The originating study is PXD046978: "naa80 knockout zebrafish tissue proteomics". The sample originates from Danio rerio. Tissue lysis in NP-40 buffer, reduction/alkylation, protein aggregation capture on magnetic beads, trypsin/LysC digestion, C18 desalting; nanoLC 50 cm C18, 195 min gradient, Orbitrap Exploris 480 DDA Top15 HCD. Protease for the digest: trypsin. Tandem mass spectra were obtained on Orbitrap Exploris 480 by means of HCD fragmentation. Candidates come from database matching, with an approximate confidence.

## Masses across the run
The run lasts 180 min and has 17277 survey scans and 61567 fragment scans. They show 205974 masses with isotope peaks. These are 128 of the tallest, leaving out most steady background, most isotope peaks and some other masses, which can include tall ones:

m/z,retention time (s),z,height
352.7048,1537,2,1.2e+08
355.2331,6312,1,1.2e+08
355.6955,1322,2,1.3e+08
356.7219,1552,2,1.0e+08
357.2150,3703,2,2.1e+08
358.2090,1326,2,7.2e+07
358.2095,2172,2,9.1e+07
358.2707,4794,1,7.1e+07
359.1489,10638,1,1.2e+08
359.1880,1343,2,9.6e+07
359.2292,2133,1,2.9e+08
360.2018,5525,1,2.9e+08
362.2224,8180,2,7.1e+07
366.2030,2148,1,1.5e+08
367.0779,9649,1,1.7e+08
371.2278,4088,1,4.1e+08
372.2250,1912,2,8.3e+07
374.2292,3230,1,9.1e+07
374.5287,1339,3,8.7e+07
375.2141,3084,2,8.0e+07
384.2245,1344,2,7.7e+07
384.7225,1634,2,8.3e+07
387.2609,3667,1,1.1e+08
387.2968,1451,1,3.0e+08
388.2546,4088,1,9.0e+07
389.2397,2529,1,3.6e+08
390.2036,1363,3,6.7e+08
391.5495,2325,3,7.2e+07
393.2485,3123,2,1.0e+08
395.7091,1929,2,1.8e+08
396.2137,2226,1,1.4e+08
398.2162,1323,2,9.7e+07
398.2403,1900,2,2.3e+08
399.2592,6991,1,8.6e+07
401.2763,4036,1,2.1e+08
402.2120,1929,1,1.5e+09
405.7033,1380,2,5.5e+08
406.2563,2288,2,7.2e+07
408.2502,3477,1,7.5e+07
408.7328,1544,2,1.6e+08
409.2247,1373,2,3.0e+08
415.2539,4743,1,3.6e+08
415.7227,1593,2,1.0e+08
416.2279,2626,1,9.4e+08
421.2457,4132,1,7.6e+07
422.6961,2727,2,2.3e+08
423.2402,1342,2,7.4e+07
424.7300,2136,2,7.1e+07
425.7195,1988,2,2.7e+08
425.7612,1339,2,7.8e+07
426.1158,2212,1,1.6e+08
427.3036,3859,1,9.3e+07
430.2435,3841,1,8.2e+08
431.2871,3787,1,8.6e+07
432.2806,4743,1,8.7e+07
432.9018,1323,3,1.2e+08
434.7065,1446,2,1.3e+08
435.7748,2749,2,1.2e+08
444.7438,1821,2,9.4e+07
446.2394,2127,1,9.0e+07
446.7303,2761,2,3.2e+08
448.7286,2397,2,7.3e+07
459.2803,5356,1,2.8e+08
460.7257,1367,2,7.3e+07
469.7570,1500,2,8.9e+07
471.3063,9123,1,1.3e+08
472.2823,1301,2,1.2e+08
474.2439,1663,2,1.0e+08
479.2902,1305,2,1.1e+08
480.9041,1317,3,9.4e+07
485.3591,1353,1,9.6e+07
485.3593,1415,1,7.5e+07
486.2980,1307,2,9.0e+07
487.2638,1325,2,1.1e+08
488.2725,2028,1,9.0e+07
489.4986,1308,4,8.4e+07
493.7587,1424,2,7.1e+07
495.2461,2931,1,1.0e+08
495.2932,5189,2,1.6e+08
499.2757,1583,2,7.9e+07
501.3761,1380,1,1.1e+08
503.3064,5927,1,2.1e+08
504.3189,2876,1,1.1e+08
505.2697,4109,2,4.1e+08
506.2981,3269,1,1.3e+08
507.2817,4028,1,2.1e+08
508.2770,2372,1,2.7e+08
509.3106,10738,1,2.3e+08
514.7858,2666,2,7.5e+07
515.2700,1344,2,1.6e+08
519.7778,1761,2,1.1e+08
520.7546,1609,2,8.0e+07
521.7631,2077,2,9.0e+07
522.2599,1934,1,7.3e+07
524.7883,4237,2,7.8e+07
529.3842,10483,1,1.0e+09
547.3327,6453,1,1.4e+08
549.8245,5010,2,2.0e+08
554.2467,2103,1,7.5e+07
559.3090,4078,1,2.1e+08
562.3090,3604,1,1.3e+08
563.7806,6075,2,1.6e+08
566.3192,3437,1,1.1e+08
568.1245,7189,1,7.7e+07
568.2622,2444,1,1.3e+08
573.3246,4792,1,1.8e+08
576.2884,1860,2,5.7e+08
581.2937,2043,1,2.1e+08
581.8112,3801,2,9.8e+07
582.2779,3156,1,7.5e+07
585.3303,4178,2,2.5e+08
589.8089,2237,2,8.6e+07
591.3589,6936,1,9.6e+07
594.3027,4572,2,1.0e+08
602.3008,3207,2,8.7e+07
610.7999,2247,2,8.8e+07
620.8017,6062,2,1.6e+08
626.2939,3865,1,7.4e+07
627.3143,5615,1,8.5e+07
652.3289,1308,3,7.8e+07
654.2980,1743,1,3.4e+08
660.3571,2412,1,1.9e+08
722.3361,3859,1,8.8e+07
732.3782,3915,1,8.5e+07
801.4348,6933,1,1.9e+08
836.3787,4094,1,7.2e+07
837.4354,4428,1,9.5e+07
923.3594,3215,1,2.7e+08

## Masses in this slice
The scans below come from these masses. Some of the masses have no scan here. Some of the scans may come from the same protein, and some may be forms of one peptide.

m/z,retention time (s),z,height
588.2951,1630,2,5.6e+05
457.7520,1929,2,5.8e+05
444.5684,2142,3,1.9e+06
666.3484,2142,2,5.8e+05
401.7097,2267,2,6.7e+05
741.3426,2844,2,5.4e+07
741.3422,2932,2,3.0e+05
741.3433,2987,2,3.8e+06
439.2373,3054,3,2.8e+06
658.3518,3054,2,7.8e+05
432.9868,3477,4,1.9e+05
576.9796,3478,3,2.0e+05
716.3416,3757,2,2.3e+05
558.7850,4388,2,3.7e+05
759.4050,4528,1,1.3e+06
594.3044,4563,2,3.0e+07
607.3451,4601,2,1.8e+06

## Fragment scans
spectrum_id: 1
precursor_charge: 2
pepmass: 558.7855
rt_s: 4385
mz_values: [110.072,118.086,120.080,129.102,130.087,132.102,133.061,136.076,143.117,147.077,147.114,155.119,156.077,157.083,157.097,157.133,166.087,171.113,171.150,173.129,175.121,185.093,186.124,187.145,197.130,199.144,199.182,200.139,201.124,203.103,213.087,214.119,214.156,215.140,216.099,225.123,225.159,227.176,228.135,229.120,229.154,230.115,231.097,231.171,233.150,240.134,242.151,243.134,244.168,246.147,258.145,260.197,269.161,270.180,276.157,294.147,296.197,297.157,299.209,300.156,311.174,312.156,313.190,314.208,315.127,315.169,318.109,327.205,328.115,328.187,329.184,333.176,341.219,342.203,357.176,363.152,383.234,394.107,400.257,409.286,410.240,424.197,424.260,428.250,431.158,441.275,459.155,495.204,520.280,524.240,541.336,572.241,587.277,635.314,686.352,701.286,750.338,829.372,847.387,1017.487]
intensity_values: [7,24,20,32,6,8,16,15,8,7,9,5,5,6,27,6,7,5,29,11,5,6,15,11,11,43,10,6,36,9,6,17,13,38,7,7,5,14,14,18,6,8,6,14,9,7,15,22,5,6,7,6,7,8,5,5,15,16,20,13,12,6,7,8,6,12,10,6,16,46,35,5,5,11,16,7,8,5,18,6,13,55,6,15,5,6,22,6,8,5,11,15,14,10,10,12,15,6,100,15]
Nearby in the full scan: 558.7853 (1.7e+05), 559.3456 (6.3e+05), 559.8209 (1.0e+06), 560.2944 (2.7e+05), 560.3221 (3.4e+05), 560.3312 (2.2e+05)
Assignment: VGLPDDMIEK [very strong]
Peak identities:
147.114  y1
276.157  y2
520.280  y4
635.314  y5
750.338  y6
847.387  y7
424.197  y7^2+
1017.487  y9
157.097  b2
270.180  b3
130.087  y1-NH3
258.145  y2-H2O
829.372  y7-H2O
129.102  a2
328.115  int PDD
459.155  int PDDM
572.241  int PDDMI
701.286  int PDDMIE

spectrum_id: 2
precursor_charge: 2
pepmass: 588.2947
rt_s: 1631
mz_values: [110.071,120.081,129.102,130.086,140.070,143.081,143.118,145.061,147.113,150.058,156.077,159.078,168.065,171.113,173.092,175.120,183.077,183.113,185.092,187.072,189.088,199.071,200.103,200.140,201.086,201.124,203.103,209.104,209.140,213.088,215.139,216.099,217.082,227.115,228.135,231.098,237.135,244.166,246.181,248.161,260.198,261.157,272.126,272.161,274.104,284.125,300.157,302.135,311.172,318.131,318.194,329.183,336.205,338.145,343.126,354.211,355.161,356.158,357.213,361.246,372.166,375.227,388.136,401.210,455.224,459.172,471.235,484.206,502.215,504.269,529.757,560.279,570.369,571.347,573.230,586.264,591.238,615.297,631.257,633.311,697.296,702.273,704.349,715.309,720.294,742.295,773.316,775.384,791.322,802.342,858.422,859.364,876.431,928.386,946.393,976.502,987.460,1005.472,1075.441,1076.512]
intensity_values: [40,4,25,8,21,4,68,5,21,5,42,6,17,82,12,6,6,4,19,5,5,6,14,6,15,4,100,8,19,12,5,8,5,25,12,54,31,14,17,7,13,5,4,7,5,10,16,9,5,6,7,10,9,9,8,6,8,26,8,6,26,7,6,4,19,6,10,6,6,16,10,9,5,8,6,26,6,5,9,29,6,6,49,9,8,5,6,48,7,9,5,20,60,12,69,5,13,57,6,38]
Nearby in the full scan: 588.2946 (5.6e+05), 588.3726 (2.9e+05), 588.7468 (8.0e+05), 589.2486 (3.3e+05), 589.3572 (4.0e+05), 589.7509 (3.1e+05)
Assignment: VAETAAEEEVK [very strong]
Peak identities:
147.113  y1
246.181  y2
375.227  y3
504.269  y4
633.311  y5
704.349  y6
775.384  y7
876.431  y8
1005.472  y9
1076.512  y10
171.113  b2
300.157  b3
129.102  y1-H2O
130.086  y1-NH3
357.213  y3-H2O
615.297  y5-H2O
858.422  y8-H2O
987.460  y9-H2O
529.757  y10-H2O^2+
143.118  a2
272.161  a3
272.126  int AAE
284.125  int AET-H2O
302.135  int AET
388.136  int EEE
459.172  int AEEE

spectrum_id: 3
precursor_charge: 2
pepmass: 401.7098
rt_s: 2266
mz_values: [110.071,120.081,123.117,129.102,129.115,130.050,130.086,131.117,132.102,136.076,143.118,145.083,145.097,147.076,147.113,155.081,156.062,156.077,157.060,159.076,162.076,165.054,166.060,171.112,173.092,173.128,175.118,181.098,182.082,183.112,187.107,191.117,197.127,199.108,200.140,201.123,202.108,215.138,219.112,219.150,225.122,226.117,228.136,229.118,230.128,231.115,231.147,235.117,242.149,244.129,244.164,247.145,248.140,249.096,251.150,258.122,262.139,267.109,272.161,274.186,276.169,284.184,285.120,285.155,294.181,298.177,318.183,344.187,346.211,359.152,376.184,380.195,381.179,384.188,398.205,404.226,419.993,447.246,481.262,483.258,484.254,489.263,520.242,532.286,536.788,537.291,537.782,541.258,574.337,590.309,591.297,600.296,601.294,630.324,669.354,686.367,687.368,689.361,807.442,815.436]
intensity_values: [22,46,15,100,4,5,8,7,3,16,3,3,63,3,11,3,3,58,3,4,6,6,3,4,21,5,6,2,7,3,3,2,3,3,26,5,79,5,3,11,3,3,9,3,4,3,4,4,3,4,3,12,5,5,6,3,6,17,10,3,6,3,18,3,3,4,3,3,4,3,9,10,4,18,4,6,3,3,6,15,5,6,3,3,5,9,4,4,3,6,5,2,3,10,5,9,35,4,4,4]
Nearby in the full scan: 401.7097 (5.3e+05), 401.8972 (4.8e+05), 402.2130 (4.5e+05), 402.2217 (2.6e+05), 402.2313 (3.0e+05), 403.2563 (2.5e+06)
Assignment: TAFVVEH [very strong]
Peak identities:
156.077  y1
285.120  y2
384.188  y3
483.258  y4
630.324  y5
173.092  b2
267.109  y2-H2O
155.081  b2-H2O
145.097  a2
318.183  int AFV
346.211  int FVV
110.071  immonium H
120.081  immonium F

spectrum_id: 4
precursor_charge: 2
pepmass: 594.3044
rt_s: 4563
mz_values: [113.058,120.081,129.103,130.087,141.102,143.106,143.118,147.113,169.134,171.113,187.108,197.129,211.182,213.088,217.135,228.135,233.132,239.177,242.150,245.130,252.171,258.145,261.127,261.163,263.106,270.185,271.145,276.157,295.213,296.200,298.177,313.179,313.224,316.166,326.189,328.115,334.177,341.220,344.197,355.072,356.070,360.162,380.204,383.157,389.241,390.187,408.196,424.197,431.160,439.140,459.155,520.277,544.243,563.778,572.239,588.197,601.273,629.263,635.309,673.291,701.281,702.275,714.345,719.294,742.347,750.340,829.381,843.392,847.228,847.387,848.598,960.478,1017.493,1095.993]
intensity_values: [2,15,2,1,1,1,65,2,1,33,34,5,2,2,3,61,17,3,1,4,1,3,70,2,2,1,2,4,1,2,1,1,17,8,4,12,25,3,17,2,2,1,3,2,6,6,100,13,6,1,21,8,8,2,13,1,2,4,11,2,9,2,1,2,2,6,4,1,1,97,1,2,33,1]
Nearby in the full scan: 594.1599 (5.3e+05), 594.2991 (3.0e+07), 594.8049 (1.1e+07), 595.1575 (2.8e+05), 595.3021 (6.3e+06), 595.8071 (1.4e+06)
Relative to scan 1, this peptide measures about 71.04 Da heavier. Shared peaks include that scan's y1, y2, y4, y5, y6, y7, y7^2+ and y9. Moved by the same mass: scan 1's b2 to 228.135 (b3 here), b3 to 341.220 (b4 here).
Assignment: AVGLPDDMIEK [very strong]
Peak identities:
147.113  y1
276.157  y2
389.241  y3
520.277  y4
635.309  y5
750.340  y6
847.387  y7
424.197  y7^2+
960.478  y8
1017.493  y9
171.113  b2
228.135  b3
341.220  b4
129.103  y1-H2O
130.087  y1-NH3
258.145  y2-H2O
829.381  y7-H2O
143.118  a2
313.224  a4
213.088  int PD
328.115  int PDD
360.162  int DMI
459.155  int PDDM
572.239  int PDDMI
701.281  int PDDMIE

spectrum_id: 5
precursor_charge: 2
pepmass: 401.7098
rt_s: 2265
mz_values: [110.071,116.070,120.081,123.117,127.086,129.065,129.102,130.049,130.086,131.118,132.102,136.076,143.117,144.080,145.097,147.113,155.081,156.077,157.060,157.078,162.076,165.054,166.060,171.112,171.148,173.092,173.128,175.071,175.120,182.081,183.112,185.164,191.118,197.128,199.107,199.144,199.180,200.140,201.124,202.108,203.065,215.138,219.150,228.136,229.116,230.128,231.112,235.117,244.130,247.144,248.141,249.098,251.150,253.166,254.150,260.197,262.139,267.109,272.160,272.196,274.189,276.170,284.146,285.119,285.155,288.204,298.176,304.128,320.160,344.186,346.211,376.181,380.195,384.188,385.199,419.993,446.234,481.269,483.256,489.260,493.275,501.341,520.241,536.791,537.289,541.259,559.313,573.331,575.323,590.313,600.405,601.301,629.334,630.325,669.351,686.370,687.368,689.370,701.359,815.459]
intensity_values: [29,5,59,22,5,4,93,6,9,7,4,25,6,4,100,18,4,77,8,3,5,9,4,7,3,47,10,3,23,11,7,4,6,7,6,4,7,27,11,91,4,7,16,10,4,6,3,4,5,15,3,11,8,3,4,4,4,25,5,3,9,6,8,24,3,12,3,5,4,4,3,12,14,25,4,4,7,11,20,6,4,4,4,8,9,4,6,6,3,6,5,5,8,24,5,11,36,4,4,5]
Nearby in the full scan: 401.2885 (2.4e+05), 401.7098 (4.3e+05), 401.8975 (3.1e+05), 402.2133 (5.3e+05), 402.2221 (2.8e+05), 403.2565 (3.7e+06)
The same precursor as scan 3 and at about the same time. The peaks in common include scan 3's b2, y1, y2, y3, y4 and y5.
Assignment: TAFVVEH [very strong]
Peak identities:
156.077  y1
285.119  y2
384.188  y3
483.256  y4
630.325  y5
701.359  y6
173.092  b2
320.160  b3
267.109  y2-H2O
155.081  b2-H2O
629.334  b6-H2O
145.097  a2
346.211  int FVV
110.071  immonium H
120.081  immonium F
157.078  y1 isotope

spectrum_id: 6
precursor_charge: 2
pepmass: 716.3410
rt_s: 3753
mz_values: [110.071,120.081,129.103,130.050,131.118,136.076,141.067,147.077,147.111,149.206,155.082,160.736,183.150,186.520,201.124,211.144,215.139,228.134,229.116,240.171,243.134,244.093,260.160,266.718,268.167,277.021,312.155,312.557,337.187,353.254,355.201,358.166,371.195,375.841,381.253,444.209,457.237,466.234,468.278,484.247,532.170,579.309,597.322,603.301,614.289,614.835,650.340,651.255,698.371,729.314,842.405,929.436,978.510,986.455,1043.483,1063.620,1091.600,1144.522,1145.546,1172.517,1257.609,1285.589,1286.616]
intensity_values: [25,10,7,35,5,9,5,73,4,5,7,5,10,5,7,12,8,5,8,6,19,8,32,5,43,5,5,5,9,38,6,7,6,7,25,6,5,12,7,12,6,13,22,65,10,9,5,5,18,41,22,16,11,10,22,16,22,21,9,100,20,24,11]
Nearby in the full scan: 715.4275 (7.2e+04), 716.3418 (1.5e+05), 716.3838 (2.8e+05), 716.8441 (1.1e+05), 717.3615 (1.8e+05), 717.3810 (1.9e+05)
Assignment: DRNVEDLSGGELQ [very strong]
Peak identities:
147.077  y1
260.160  y2
614.289  b5
729.314  b6
842.405  b7
929.436  b8
986.455  b9
1043.483  b10
1172.517  b11
1285.589  b12
130.050  y1-NH3
243.134  y2-NH3
371.195  y3-H2O
1144.522  a11
1257.609  a12
201.124  int LS
244.093  int GGE

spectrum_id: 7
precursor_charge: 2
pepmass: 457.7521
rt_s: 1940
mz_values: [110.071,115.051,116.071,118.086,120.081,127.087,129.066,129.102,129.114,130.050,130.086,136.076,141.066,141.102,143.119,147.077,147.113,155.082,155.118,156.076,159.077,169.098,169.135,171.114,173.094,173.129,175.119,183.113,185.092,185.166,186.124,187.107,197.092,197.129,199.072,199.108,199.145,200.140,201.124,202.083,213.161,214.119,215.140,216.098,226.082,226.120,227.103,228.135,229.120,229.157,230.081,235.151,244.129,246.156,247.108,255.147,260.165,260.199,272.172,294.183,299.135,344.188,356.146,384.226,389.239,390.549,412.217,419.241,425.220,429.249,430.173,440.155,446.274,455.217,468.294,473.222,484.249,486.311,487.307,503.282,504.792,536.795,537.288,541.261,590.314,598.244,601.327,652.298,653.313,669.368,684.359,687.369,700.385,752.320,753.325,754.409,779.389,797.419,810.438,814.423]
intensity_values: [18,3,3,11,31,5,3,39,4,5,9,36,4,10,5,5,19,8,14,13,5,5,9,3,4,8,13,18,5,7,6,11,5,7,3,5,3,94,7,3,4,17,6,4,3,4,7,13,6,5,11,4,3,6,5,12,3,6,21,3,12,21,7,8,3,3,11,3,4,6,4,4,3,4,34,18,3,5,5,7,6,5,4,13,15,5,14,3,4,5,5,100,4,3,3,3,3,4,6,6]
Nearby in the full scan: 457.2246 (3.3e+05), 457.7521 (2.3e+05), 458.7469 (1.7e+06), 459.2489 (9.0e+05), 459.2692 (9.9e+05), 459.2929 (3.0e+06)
Assignment: NLPSNLEK [very strong]
Peak identities:
147.113  y1
389.239  y3
503.282  y4
590.314  y5
687.369  y6
344.188  y6^2+
228.135  b2
412.217  b4
129.102  y1-H2O
130.086  y1-NH3
669.368  y6-H2O
200.140  a2
384.226  a4
299.135  int PSN
541.261  int PSNLE

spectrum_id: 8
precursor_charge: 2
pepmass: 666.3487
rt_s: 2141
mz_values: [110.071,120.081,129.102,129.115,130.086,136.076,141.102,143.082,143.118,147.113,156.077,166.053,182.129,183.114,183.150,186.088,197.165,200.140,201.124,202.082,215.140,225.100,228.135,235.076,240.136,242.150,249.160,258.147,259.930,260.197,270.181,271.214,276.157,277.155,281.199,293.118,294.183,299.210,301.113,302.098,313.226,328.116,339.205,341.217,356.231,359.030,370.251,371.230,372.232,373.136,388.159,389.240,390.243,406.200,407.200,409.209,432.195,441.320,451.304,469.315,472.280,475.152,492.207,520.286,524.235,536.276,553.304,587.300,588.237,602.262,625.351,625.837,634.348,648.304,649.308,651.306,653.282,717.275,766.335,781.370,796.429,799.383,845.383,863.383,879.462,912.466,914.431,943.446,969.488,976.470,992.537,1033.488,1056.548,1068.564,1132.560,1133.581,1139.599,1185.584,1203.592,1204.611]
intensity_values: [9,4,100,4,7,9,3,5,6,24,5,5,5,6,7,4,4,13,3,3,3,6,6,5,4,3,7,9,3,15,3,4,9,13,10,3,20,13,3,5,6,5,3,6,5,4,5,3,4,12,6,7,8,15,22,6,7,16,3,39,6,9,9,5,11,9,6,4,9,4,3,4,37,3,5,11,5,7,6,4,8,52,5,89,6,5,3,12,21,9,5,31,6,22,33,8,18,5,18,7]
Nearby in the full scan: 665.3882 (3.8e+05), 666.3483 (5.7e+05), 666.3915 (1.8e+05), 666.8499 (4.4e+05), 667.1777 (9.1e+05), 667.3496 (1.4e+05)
Against scan 4, this peptide measures about 144.09 Da heavier. Recurring here: scan 4's y1, y2 and y3.
Assignment: KAVGLPDDM(+15.99)IEK [very strong]
Peak identities:
147.113  y1
276.157  y2
389.240  y3
536.276  y4
651.306  y5
766.335  y6
863.383  y7
432.195  y7^2+
976.470  y8
1033.488  y9
1132.560  y10
1203.592  y11
200.140  b2
299.210  b3
356.231  b4
469.315  b5
796.429  b8
943.446  b9
1056.548  b10
1185.584  b11
129.102  y1-H2O
130.086  y1-NH3
258.147  y2-H2O
371.230  y3-H2O
472.280  y4-CH4SO
799.383  y7-CH4SO
845.383  y7-H2O
912.466  y8-CH4SO
969.488  y9-CH4SO
1068.564  y10-CH4SO
1139.599  y11-CH4SO
182.129  b2-H2O
183.114  b2-NH3
281.199  b3-H2O
339.205  b4-NH3
451.304  b5-H2O
879.462  b9-CH4SO
992.537  b10-CH4SO
271.214  a3
441.320  a5
634.348  p-CH4SO^2+
228.135  int AVG
270.181  int VGL
328.116  int PDD
341.217  int AVGL
475.152  int PDDM(+15.99)
588.237  int PDDM(+15.99)I
717.275  int PDDM(+15.99)IE

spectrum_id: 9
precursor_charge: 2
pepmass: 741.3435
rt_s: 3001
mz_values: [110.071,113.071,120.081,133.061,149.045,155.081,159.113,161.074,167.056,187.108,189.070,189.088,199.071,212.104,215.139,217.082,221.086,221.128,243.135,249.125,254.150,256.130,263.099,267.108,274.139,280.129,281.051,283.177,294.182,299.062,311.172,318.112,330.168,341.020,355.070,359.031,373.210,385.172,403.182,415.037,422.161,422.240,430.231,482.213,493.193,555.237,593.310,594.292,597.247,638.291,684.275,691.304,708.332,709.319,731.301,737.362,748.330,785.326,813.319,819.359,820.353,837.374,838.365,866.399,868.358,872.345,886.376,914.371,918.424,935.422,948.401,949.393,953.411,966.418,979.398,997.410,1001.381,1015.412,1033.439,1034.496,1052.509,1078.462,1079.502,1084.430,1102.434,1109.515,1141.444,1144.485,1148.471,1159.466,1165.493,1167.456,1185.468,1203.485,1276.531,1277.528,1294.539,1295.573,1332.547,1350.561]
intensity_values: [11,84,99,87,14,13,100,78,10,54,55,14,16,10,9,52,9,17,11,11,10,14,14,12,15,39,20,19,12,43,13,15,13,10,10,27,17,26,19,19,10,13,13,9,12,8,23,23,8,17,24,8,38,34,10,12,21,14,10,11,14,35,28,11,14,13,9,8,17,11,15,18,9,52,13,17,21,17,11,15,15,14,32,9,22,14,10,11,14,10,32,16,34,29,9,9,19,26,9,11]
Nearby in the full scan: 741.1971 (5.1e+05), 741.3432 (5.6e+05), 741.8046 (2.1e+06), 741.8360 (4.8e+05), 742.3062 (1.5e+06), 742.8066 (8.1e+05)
Assignment: SVSEIEENGN(+0.98)QFK [weak]; SVSEIEEN(+0.98)GNQFK [weak]
Localization is not certain.
Peak identities, assuming the first:
294.182  y2
422.240  y3
594.292  y5
708.332  y6
837.374  y7
966.418  y8
1079.502  y9
1295.573  y11
187.108  b2
274.139  b3
403.182  b4
691.304  y6-NH3
819.359  y7-H2O
820.353  y7-NH3
948.401  y8-H2O
949.393  y8-NH3
256.130  b3-H2O
385.172  b4-H2O
159.113  a2
330.168  int SEI
120.081  immonium F

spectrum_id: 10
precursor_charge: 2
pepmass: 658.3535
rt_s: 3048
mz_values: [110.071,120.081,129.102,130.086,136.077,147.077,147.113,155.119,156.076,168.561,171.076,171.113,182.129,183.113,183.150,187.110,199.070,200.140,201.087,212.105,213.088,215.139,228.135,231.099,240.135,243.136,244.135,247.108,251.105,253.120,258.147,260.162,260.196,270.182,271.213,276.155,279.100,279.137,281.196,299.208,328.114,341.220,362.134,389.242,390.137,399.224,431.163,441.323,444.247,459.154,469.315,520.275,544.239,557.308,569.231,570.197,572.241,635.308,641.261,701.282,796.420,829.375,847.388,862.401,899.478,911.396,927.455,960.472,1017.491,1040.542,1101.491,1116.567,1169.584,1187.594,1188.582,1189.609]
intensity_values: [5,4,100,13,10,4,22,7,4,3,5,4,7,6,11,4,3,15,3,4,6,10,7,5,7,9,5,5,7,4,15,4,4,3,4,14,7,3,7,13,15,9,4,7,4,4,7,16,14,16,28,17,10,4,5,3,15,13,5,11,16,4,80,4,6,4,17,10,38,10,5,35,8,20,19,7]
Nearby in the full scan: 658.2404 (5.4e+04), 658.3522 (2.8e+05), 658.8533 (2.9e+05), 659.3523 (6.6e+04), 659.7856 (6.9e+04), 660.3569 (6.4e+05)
Relative to scan 8, this peptide measures about 15.99 Da lighter. The peaks in common include that scan's b2, b3, b5, b8, y1, y2 and y3. Moved by the same mass: that scan's b9 to 927.455, b10 to 1040.542, b11 to 1169.584, y4 to 520.275, y5 to 635.308.
Assignment: KAVGLPDDMIEK [very strong]
Peak identities:
147.113  y1
276.155  y2
389.242  y3
520.275  y4
635.308  y5
847.388  y7
960.472  y8
1017.491  y9
1116.567  y10
1187.594  y11
200.140  b2
299.208  b3
469.315  b5
796.420  b8
927.455  b9
1040.542  b10
1169.584  b11
129.102  y1-H2O
130.086  y1-NH3
258.147  y2-H2O
829.375  y7-H2O
182.129  b2-H2O
183.113  b2-NH3
281.196  b3-H2O
271.213  a3
171.113  int AV
213.088  int PD
215.139  int IE-CO
228.135  int AVG
243.136  int IE
270.182  int VGL
328.114  int PDD
341.220  int AVGL
459.154  int PDDM
572.241  int PDDMI
701.282  int PDDMIE

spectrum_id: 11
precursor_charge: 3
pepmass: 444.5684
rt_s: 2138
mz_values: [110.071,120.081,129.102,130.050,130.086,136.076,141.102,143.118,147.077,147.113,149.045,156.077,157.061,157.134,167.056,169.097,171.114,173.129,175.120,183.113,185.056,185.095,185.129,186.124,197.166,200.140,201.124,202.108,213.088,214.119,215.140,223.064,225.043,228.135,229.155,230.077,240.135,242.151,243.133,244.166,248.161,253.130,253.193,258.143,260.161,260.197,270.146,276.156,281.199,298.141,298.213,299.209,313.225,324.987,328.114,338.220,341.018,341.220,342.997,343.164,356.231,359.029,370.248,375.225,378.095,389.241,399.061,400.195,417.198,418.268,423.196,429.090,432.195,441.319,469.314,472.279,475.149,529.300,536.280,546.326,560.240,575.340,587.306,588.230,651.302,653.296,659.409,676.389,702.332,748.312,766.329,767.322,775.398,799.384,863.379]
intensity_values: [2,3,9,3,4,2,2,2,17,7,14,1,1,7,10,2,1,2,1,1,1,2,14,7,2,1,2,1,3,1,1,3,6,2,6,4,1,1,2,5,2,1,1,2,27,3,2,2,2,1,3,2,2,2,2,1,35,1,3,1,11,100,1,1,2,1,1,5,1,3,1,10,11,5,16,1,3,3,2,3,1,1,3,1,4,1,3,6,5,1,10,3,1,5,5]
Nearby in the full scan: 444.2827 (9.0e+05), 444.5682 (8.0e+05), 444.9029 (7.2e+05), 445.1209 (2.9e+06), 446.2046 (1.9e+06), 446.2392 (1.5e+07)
Same neutral mass as scan 8, at another charge and at about the same time. Shared peaks include scan 8's y1, y2, y3, y4, y5, y6, y7 and y7^2+.
Assignment: KAVGLPDDM(+15.99)IEK [very strong]
Peak identities:
147.113  y1
276.156  y2
389.241  y3
536.280  y4
651.302  y5
766.329  y6
863.379  y7
432.195  y7^2+
200.140  b2
299.209  b3
356.231  b4
469.314  b5
129.102  y1-H2O
130.086  y1-NH3
258.143  y2-H2O
472.279  y4-CH4SO
587.306  y5-CH4SO
702.332  y6-CH4SO
748.312  y6-H2O
799.384  y7-CH4SO
400.195  y7-CH4SO^2+
183.113  b2-NH3
281.199  b3-H2O
141.102  b3-H2O^2+
338.220  b4-H2O
441.319  a5

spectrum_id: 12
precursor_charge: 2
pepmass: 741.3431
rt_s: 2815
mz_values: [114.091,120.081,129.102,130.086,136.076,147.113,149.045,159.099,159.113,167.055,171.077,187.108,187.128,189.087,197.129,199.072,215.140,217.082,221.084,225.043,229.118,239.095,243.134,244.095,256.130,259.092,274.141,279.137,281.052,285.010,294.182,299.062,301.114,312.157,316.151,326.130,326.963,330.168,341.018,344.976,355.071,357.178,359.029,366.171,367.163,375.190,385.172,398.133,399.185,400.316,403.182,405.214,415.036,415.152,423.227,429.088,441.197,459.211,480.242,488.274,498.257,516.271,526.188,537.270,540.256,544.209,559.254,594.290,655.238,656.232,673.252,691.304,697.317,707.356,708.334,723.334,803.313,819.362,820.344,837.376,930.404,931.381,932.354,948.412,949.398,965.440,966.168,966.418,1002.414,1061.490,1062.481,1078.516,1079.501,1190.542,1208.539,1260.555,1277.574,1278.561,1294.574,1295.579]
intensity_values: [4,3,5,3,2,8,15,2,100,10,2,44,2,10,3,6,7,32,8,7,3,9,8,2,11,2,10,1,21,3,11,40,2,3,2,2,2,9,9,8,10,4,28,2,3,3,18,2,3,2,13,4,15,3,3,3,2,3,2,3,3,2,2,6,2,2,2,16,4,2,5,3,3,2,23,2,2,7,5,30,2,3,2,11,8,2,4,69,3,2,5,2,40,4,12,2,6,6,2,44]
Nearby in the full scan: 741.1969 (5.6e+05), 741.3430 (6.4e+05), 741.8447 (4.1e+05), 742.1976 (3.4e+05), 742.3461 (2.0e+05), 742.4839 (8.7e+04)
Assignment: SVSEIEENGNQ(+0.98)FK [strong]; SVSEIEENGN(+0.98)QFK [very weak]
Localization is not certain.
Peak identities, assuming the first:
147.113  y1
294.182  y2
423.227  y3
537.270  y4
594.290  y5
708.334  y6
837.376  y7
966.418  y8
1079.501  y9
540.256  y9^2+
1208.539  y10
1295.579  y11
187.108  b2
274.141  b3
403.182  b4
516.271  b5
129.102  y1-H2O
130.086  y1-NH3
405.214  y3-H2O
691.304  y6-NH3
819.362  y7-H2O
820.344  y7-NH3
948.412  y8-H2O
949.398  y8-NH3
1061.490  y9-H2O
1062.481  y9-NH3
1190.542  y10-H2O
1277.574  y11-H2O
1278.561  y11-NH3
256.130  b3-H2O
385.172  b4-H2O
498.257  b5-H2O
159.113  a2
375.190  a4
488.274  a5
189.087  int SE-CO
199.072  int SE-H2O
215.140  int EI-CO
217.082  int SE
243.134  int EI
244.095  int EN
259.092  int EE
301.114  int ENG
312.157  int SEI-H2O
316.151  int VSE
330.168  int SEI
459.211  int SEIE
120.081  immonium F

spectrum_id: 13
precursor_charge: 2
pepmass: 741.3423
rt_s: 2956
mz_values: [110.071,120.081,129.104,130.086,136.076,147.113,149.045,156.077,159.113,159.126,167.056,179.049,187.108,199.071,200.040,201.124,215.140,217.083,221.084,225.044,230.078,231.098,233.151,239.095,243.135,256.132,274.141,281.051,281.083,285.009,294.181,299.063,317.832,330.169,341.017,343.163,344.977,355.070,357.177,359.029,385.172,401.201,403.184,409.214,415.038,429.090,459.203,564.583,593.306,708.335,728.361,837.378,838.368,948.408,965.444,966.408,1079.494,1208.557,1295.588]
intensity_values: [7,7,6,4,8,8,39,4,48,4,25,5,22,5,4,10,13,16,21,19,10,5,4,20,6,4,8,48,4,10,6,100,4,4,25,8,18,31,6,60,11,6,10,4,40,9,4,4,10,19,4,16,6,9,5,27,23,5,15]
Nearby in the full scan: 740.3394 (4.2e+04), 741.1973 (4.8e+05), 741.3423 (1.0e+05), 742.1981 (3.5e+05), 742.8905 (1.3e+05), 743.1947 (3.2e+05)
The same precursor as scan 12, but 2 min later. A modification may sit on another residue here, which would move the fragments between the two sites. Shared peaks include that scan's b4, y1, y2, y6, y7, y9, y10 and y11.
Assignment: SVSEIEEN(+0.98)GNQFK [very strong]
Peak identities:
147.113  y1
294.181  y2
593.306  y5
708.335  y6
837.378  y7
1079.494  y9
1208.557  y10
1295.588  y11
187.108  b2
274.141  b3
403.184  b4
129.104  y1-H2O
130.086  y1-NH3
948.408  y8-H2O
256.132  b3-H2O
385.172  b4-H2O
159.113  a2
330.169  int SEI
120.081  immonium F

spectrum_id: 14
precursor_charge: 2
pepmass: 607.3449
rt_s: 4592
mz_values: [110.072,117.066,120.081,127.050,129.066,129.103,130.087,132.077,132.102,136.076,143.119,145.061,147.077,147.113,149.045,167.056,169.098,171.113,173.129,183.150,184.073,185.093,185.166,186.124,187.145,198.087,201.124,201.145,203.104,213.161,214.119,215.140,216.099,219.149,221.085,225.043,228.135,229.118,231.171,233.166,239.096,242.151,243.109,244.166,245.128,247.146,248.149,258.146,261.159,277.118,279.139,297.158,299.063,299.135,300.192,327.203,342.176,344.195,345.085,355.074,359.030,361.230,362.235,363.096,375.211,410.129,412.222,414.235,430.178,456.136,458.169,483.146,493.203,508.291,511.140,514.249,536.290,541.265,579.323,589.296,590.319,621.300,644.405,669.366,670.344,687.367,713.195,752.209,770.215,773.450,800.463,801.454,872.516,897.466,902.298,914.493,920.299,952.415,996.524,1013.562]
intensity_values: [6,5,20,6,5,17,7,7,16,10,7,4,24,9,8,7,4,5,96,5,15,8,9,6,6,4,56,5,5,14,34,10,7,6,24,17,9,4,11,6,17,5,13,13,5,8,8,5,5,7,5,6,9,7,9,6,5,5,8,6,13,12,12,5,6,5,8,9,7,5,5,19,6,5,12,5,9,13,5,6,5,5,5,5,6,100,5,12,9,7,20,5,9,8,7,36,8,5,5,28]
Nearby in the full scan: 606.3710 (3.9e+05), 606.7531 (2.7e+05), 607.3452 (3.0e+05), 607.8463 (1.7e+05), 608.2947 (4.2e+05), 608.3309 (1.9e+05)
Against scan 7, this peptide measures about 299.19 Da heavier. Shared peaks include scan 7's y1, y5 and y6.
Assignment: SIVNLPSNLEK [very strong]
Peak identities:
147.113  y1
590.319  y5
687.367  y6
914.493  y8
1013.562  y9
201.124  b2
300.192  b3
414.235  b4
129.103  y1-H2O
130.087  y1-NH3
258.146  y2-H2O
670.344  y6-NH3
897.466  y8-NH3
173.129  a2
299.135  int PSN
327.203  int IVN
412.222  int NLPS
541.265  int PSNLE

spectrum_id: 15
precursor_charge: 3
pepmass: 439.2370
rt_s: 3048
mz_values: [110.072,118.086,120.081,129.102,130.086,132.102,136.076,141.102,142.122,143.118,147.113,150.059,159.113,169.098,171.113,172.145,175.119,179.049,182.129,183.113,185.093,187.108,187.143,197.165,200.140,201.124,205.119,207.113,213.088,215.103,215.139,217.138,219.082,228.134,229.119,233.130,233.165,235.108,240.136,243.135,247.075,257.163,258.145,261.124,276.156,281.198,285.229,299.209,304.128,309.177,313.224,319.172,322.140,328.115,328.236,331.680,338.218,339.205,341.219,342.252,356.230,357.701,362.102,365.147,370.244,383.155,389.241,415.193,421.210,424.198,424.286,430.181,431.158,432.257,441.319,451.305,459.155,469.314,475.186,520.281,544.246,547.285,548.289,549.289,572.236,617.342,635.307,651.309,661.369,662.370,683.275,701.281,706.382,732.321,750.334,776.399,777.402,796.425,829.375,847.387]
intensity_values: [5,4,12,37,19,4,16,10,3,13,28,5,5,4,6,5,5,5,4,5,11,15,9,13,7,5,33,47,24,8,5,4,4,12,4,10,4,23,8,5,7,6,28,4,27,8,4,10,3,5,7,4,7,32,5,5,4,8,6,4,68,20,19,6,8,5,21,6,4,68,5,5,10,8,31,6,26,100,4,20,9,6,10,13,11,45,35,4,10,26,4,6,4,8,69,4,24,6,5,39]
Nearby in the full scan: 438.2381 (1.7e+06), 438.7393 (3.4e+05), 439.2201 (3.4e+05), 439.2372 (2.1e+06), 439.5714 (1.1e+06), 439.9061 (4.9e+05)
The same neutral mass as scan 10, in a different charge state and at about the same time. The peaks in common include scan 10's b5, b8, y1, y2, y3, y4, y5 and y7.
Assignment: KAVGLPDDMIEK [very strong]
Peak identities:
147.113  y1
276.156  y2
389.241  y3
520.281  y4
635.307  y5
750.334  y6
847.387  y7
424.198  y7^2+
200.140  b2
299.209  b3
356.230  b4
469.314  b5
796.425  b8
129.102  y1-H2O
130.086  y1-NH3
258.145  y2-H2O
732.321  y6-H2O
829.375  y7-H2O
415.193  y7-H2O^2+
182.129  b2-H2O
183.113  b2-NH3
281.198  b3-H2O
141.102  b3-H2O^2+
338.218  b4-H2O
339.205  b4-NH3
451.305  b5-H2O
172.145  a2
328.236  a4
441.319  a5
143.118  int AV-CO
171.113  int AV
185.093  int PD-CO
213.088  int PD
215.139  int IE-CO
219.082  int DM-CO
228.134  int AVG
243.135  int IE
247.075  int DM
328.115  int PDD
341.219  int AVGL
362.102  int DDM
459.155  int PDDM
475.186  int DDMI
572.236  int PDDMI
701.281  int PDDMIE

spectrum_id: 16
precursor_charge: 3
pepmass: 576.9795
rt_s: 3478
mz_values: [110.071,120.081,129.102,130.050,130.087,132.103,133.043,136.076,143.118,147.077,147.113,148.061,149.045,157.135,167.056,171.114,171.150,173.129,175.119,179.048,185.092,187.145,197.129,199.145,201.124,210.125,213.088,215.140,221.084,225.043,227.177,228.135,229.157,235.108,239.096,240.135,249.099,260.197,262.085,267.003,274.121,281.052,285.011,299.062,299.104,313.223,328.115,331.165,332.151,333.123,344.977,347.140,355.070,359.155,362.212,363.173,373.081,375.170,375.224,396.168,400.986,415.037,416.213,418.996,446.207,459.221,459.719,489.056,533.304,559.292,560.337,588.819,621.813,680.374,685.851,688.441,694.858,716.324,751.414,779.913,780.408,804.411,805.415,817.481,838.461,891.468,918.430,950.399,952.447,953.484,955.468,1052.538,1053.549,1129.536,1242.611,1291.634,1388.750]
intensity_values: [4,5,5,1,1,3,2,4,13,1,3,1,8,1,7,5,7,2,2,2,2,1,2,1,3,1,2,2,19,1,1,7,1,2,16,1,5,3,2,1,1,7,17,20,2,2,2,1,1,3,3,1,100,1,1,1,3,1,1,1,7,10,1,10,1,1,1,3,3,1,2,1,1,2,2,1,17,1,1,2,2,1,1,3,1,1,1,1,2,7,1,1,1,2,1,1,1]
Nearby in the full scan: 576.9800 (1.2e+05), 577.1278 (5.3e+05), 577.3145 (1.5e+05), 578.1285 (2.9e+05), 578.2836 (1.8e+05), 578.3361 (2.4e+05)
Compared with scan 4, the neutral mass is about 541.32 Da heavier. Shared peaks include that scan's b2, b3 and y1. Moved by the same mass, divided by the ion's charge: that scan's y2 to 817.481 (y7 here), y7^2+ to 694.858 (y12^2+ here).
Assignment: AVGLPDDMIEKGKDIK [very strong]
Peak identities:
147.113  y1
260.197  y2
375.224  y3
560.337  y5
688.441  y6
817.481  y7
588.819  y10^2+
694.858  y12^2+
779.913  y14^2+
171.114  b2
228.135  b3
129.102  y1-H2O
130.087  y1-NH3
685.851  y12-H2O^2+
210.125  b3-H2O
143.118  a2
780.408  y14^2+ isotope

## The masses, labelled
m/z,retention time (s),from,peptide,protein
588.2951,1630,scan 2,VAETAAEEEVK,abce1
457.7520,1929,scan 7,NLPSNLEK,abce1
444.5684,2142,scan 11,KAVGLPDDM(+15.99)IEK,fabp1b.1
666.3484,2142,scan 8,KAVGLPDDM(+15.99)IEK,fabp1b.1
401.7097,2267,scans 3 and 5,TAFVVEH,abce1
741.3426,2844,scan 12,SVSEIEENGNQ(+0.98)FK (site uncertain),fabp1b.1
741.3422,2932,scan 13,SVSEIEEN(+0.98)GNQFK,fabp1b.1
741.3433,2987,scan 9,SVSEIEENGN(+0.98)QFK (site uncertain),fabp1b.1
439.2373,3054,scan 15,KAVGLPDDMIEK,fabp1b.1
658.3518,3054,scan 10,KAVGLPDDMIEK,fabp1b.1
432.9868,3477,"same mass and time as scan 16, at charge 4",AVGLPDDMIEKGKDIK,fabp1b.1
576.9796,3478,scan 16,AVGLPDDMIEKGKDIK,fabp1b.1
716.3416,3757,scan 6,DRNVEDLSGGELQ,abce1
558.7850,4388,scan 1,VGLPDDMIEK,fabp1b.1
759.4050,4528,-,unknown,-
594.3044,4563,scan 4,AVGLPDDMIEK,fabp1b.1
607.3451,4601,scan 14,SIVNLPSNLEK,abce1

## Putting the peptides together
- Scans 1, 4, 8, 9, 10, 11, 12, 13, 15 and 16: 5 peptides of Fatty acid binding protein 1-B.1 (fabp1b.1, Q4VBT1). These scans cover residues 20-49 of its 128 residues.
- Scans 2, 3, 5, 6, 7 and 14: 5 peptides of ATP-binding cassette sub-family E member 1 isoform X1 (abce1, A0AC58IJC2). These scans cover residues 71-81, 211-223, 333-343 and 514-520 of its 599 residues.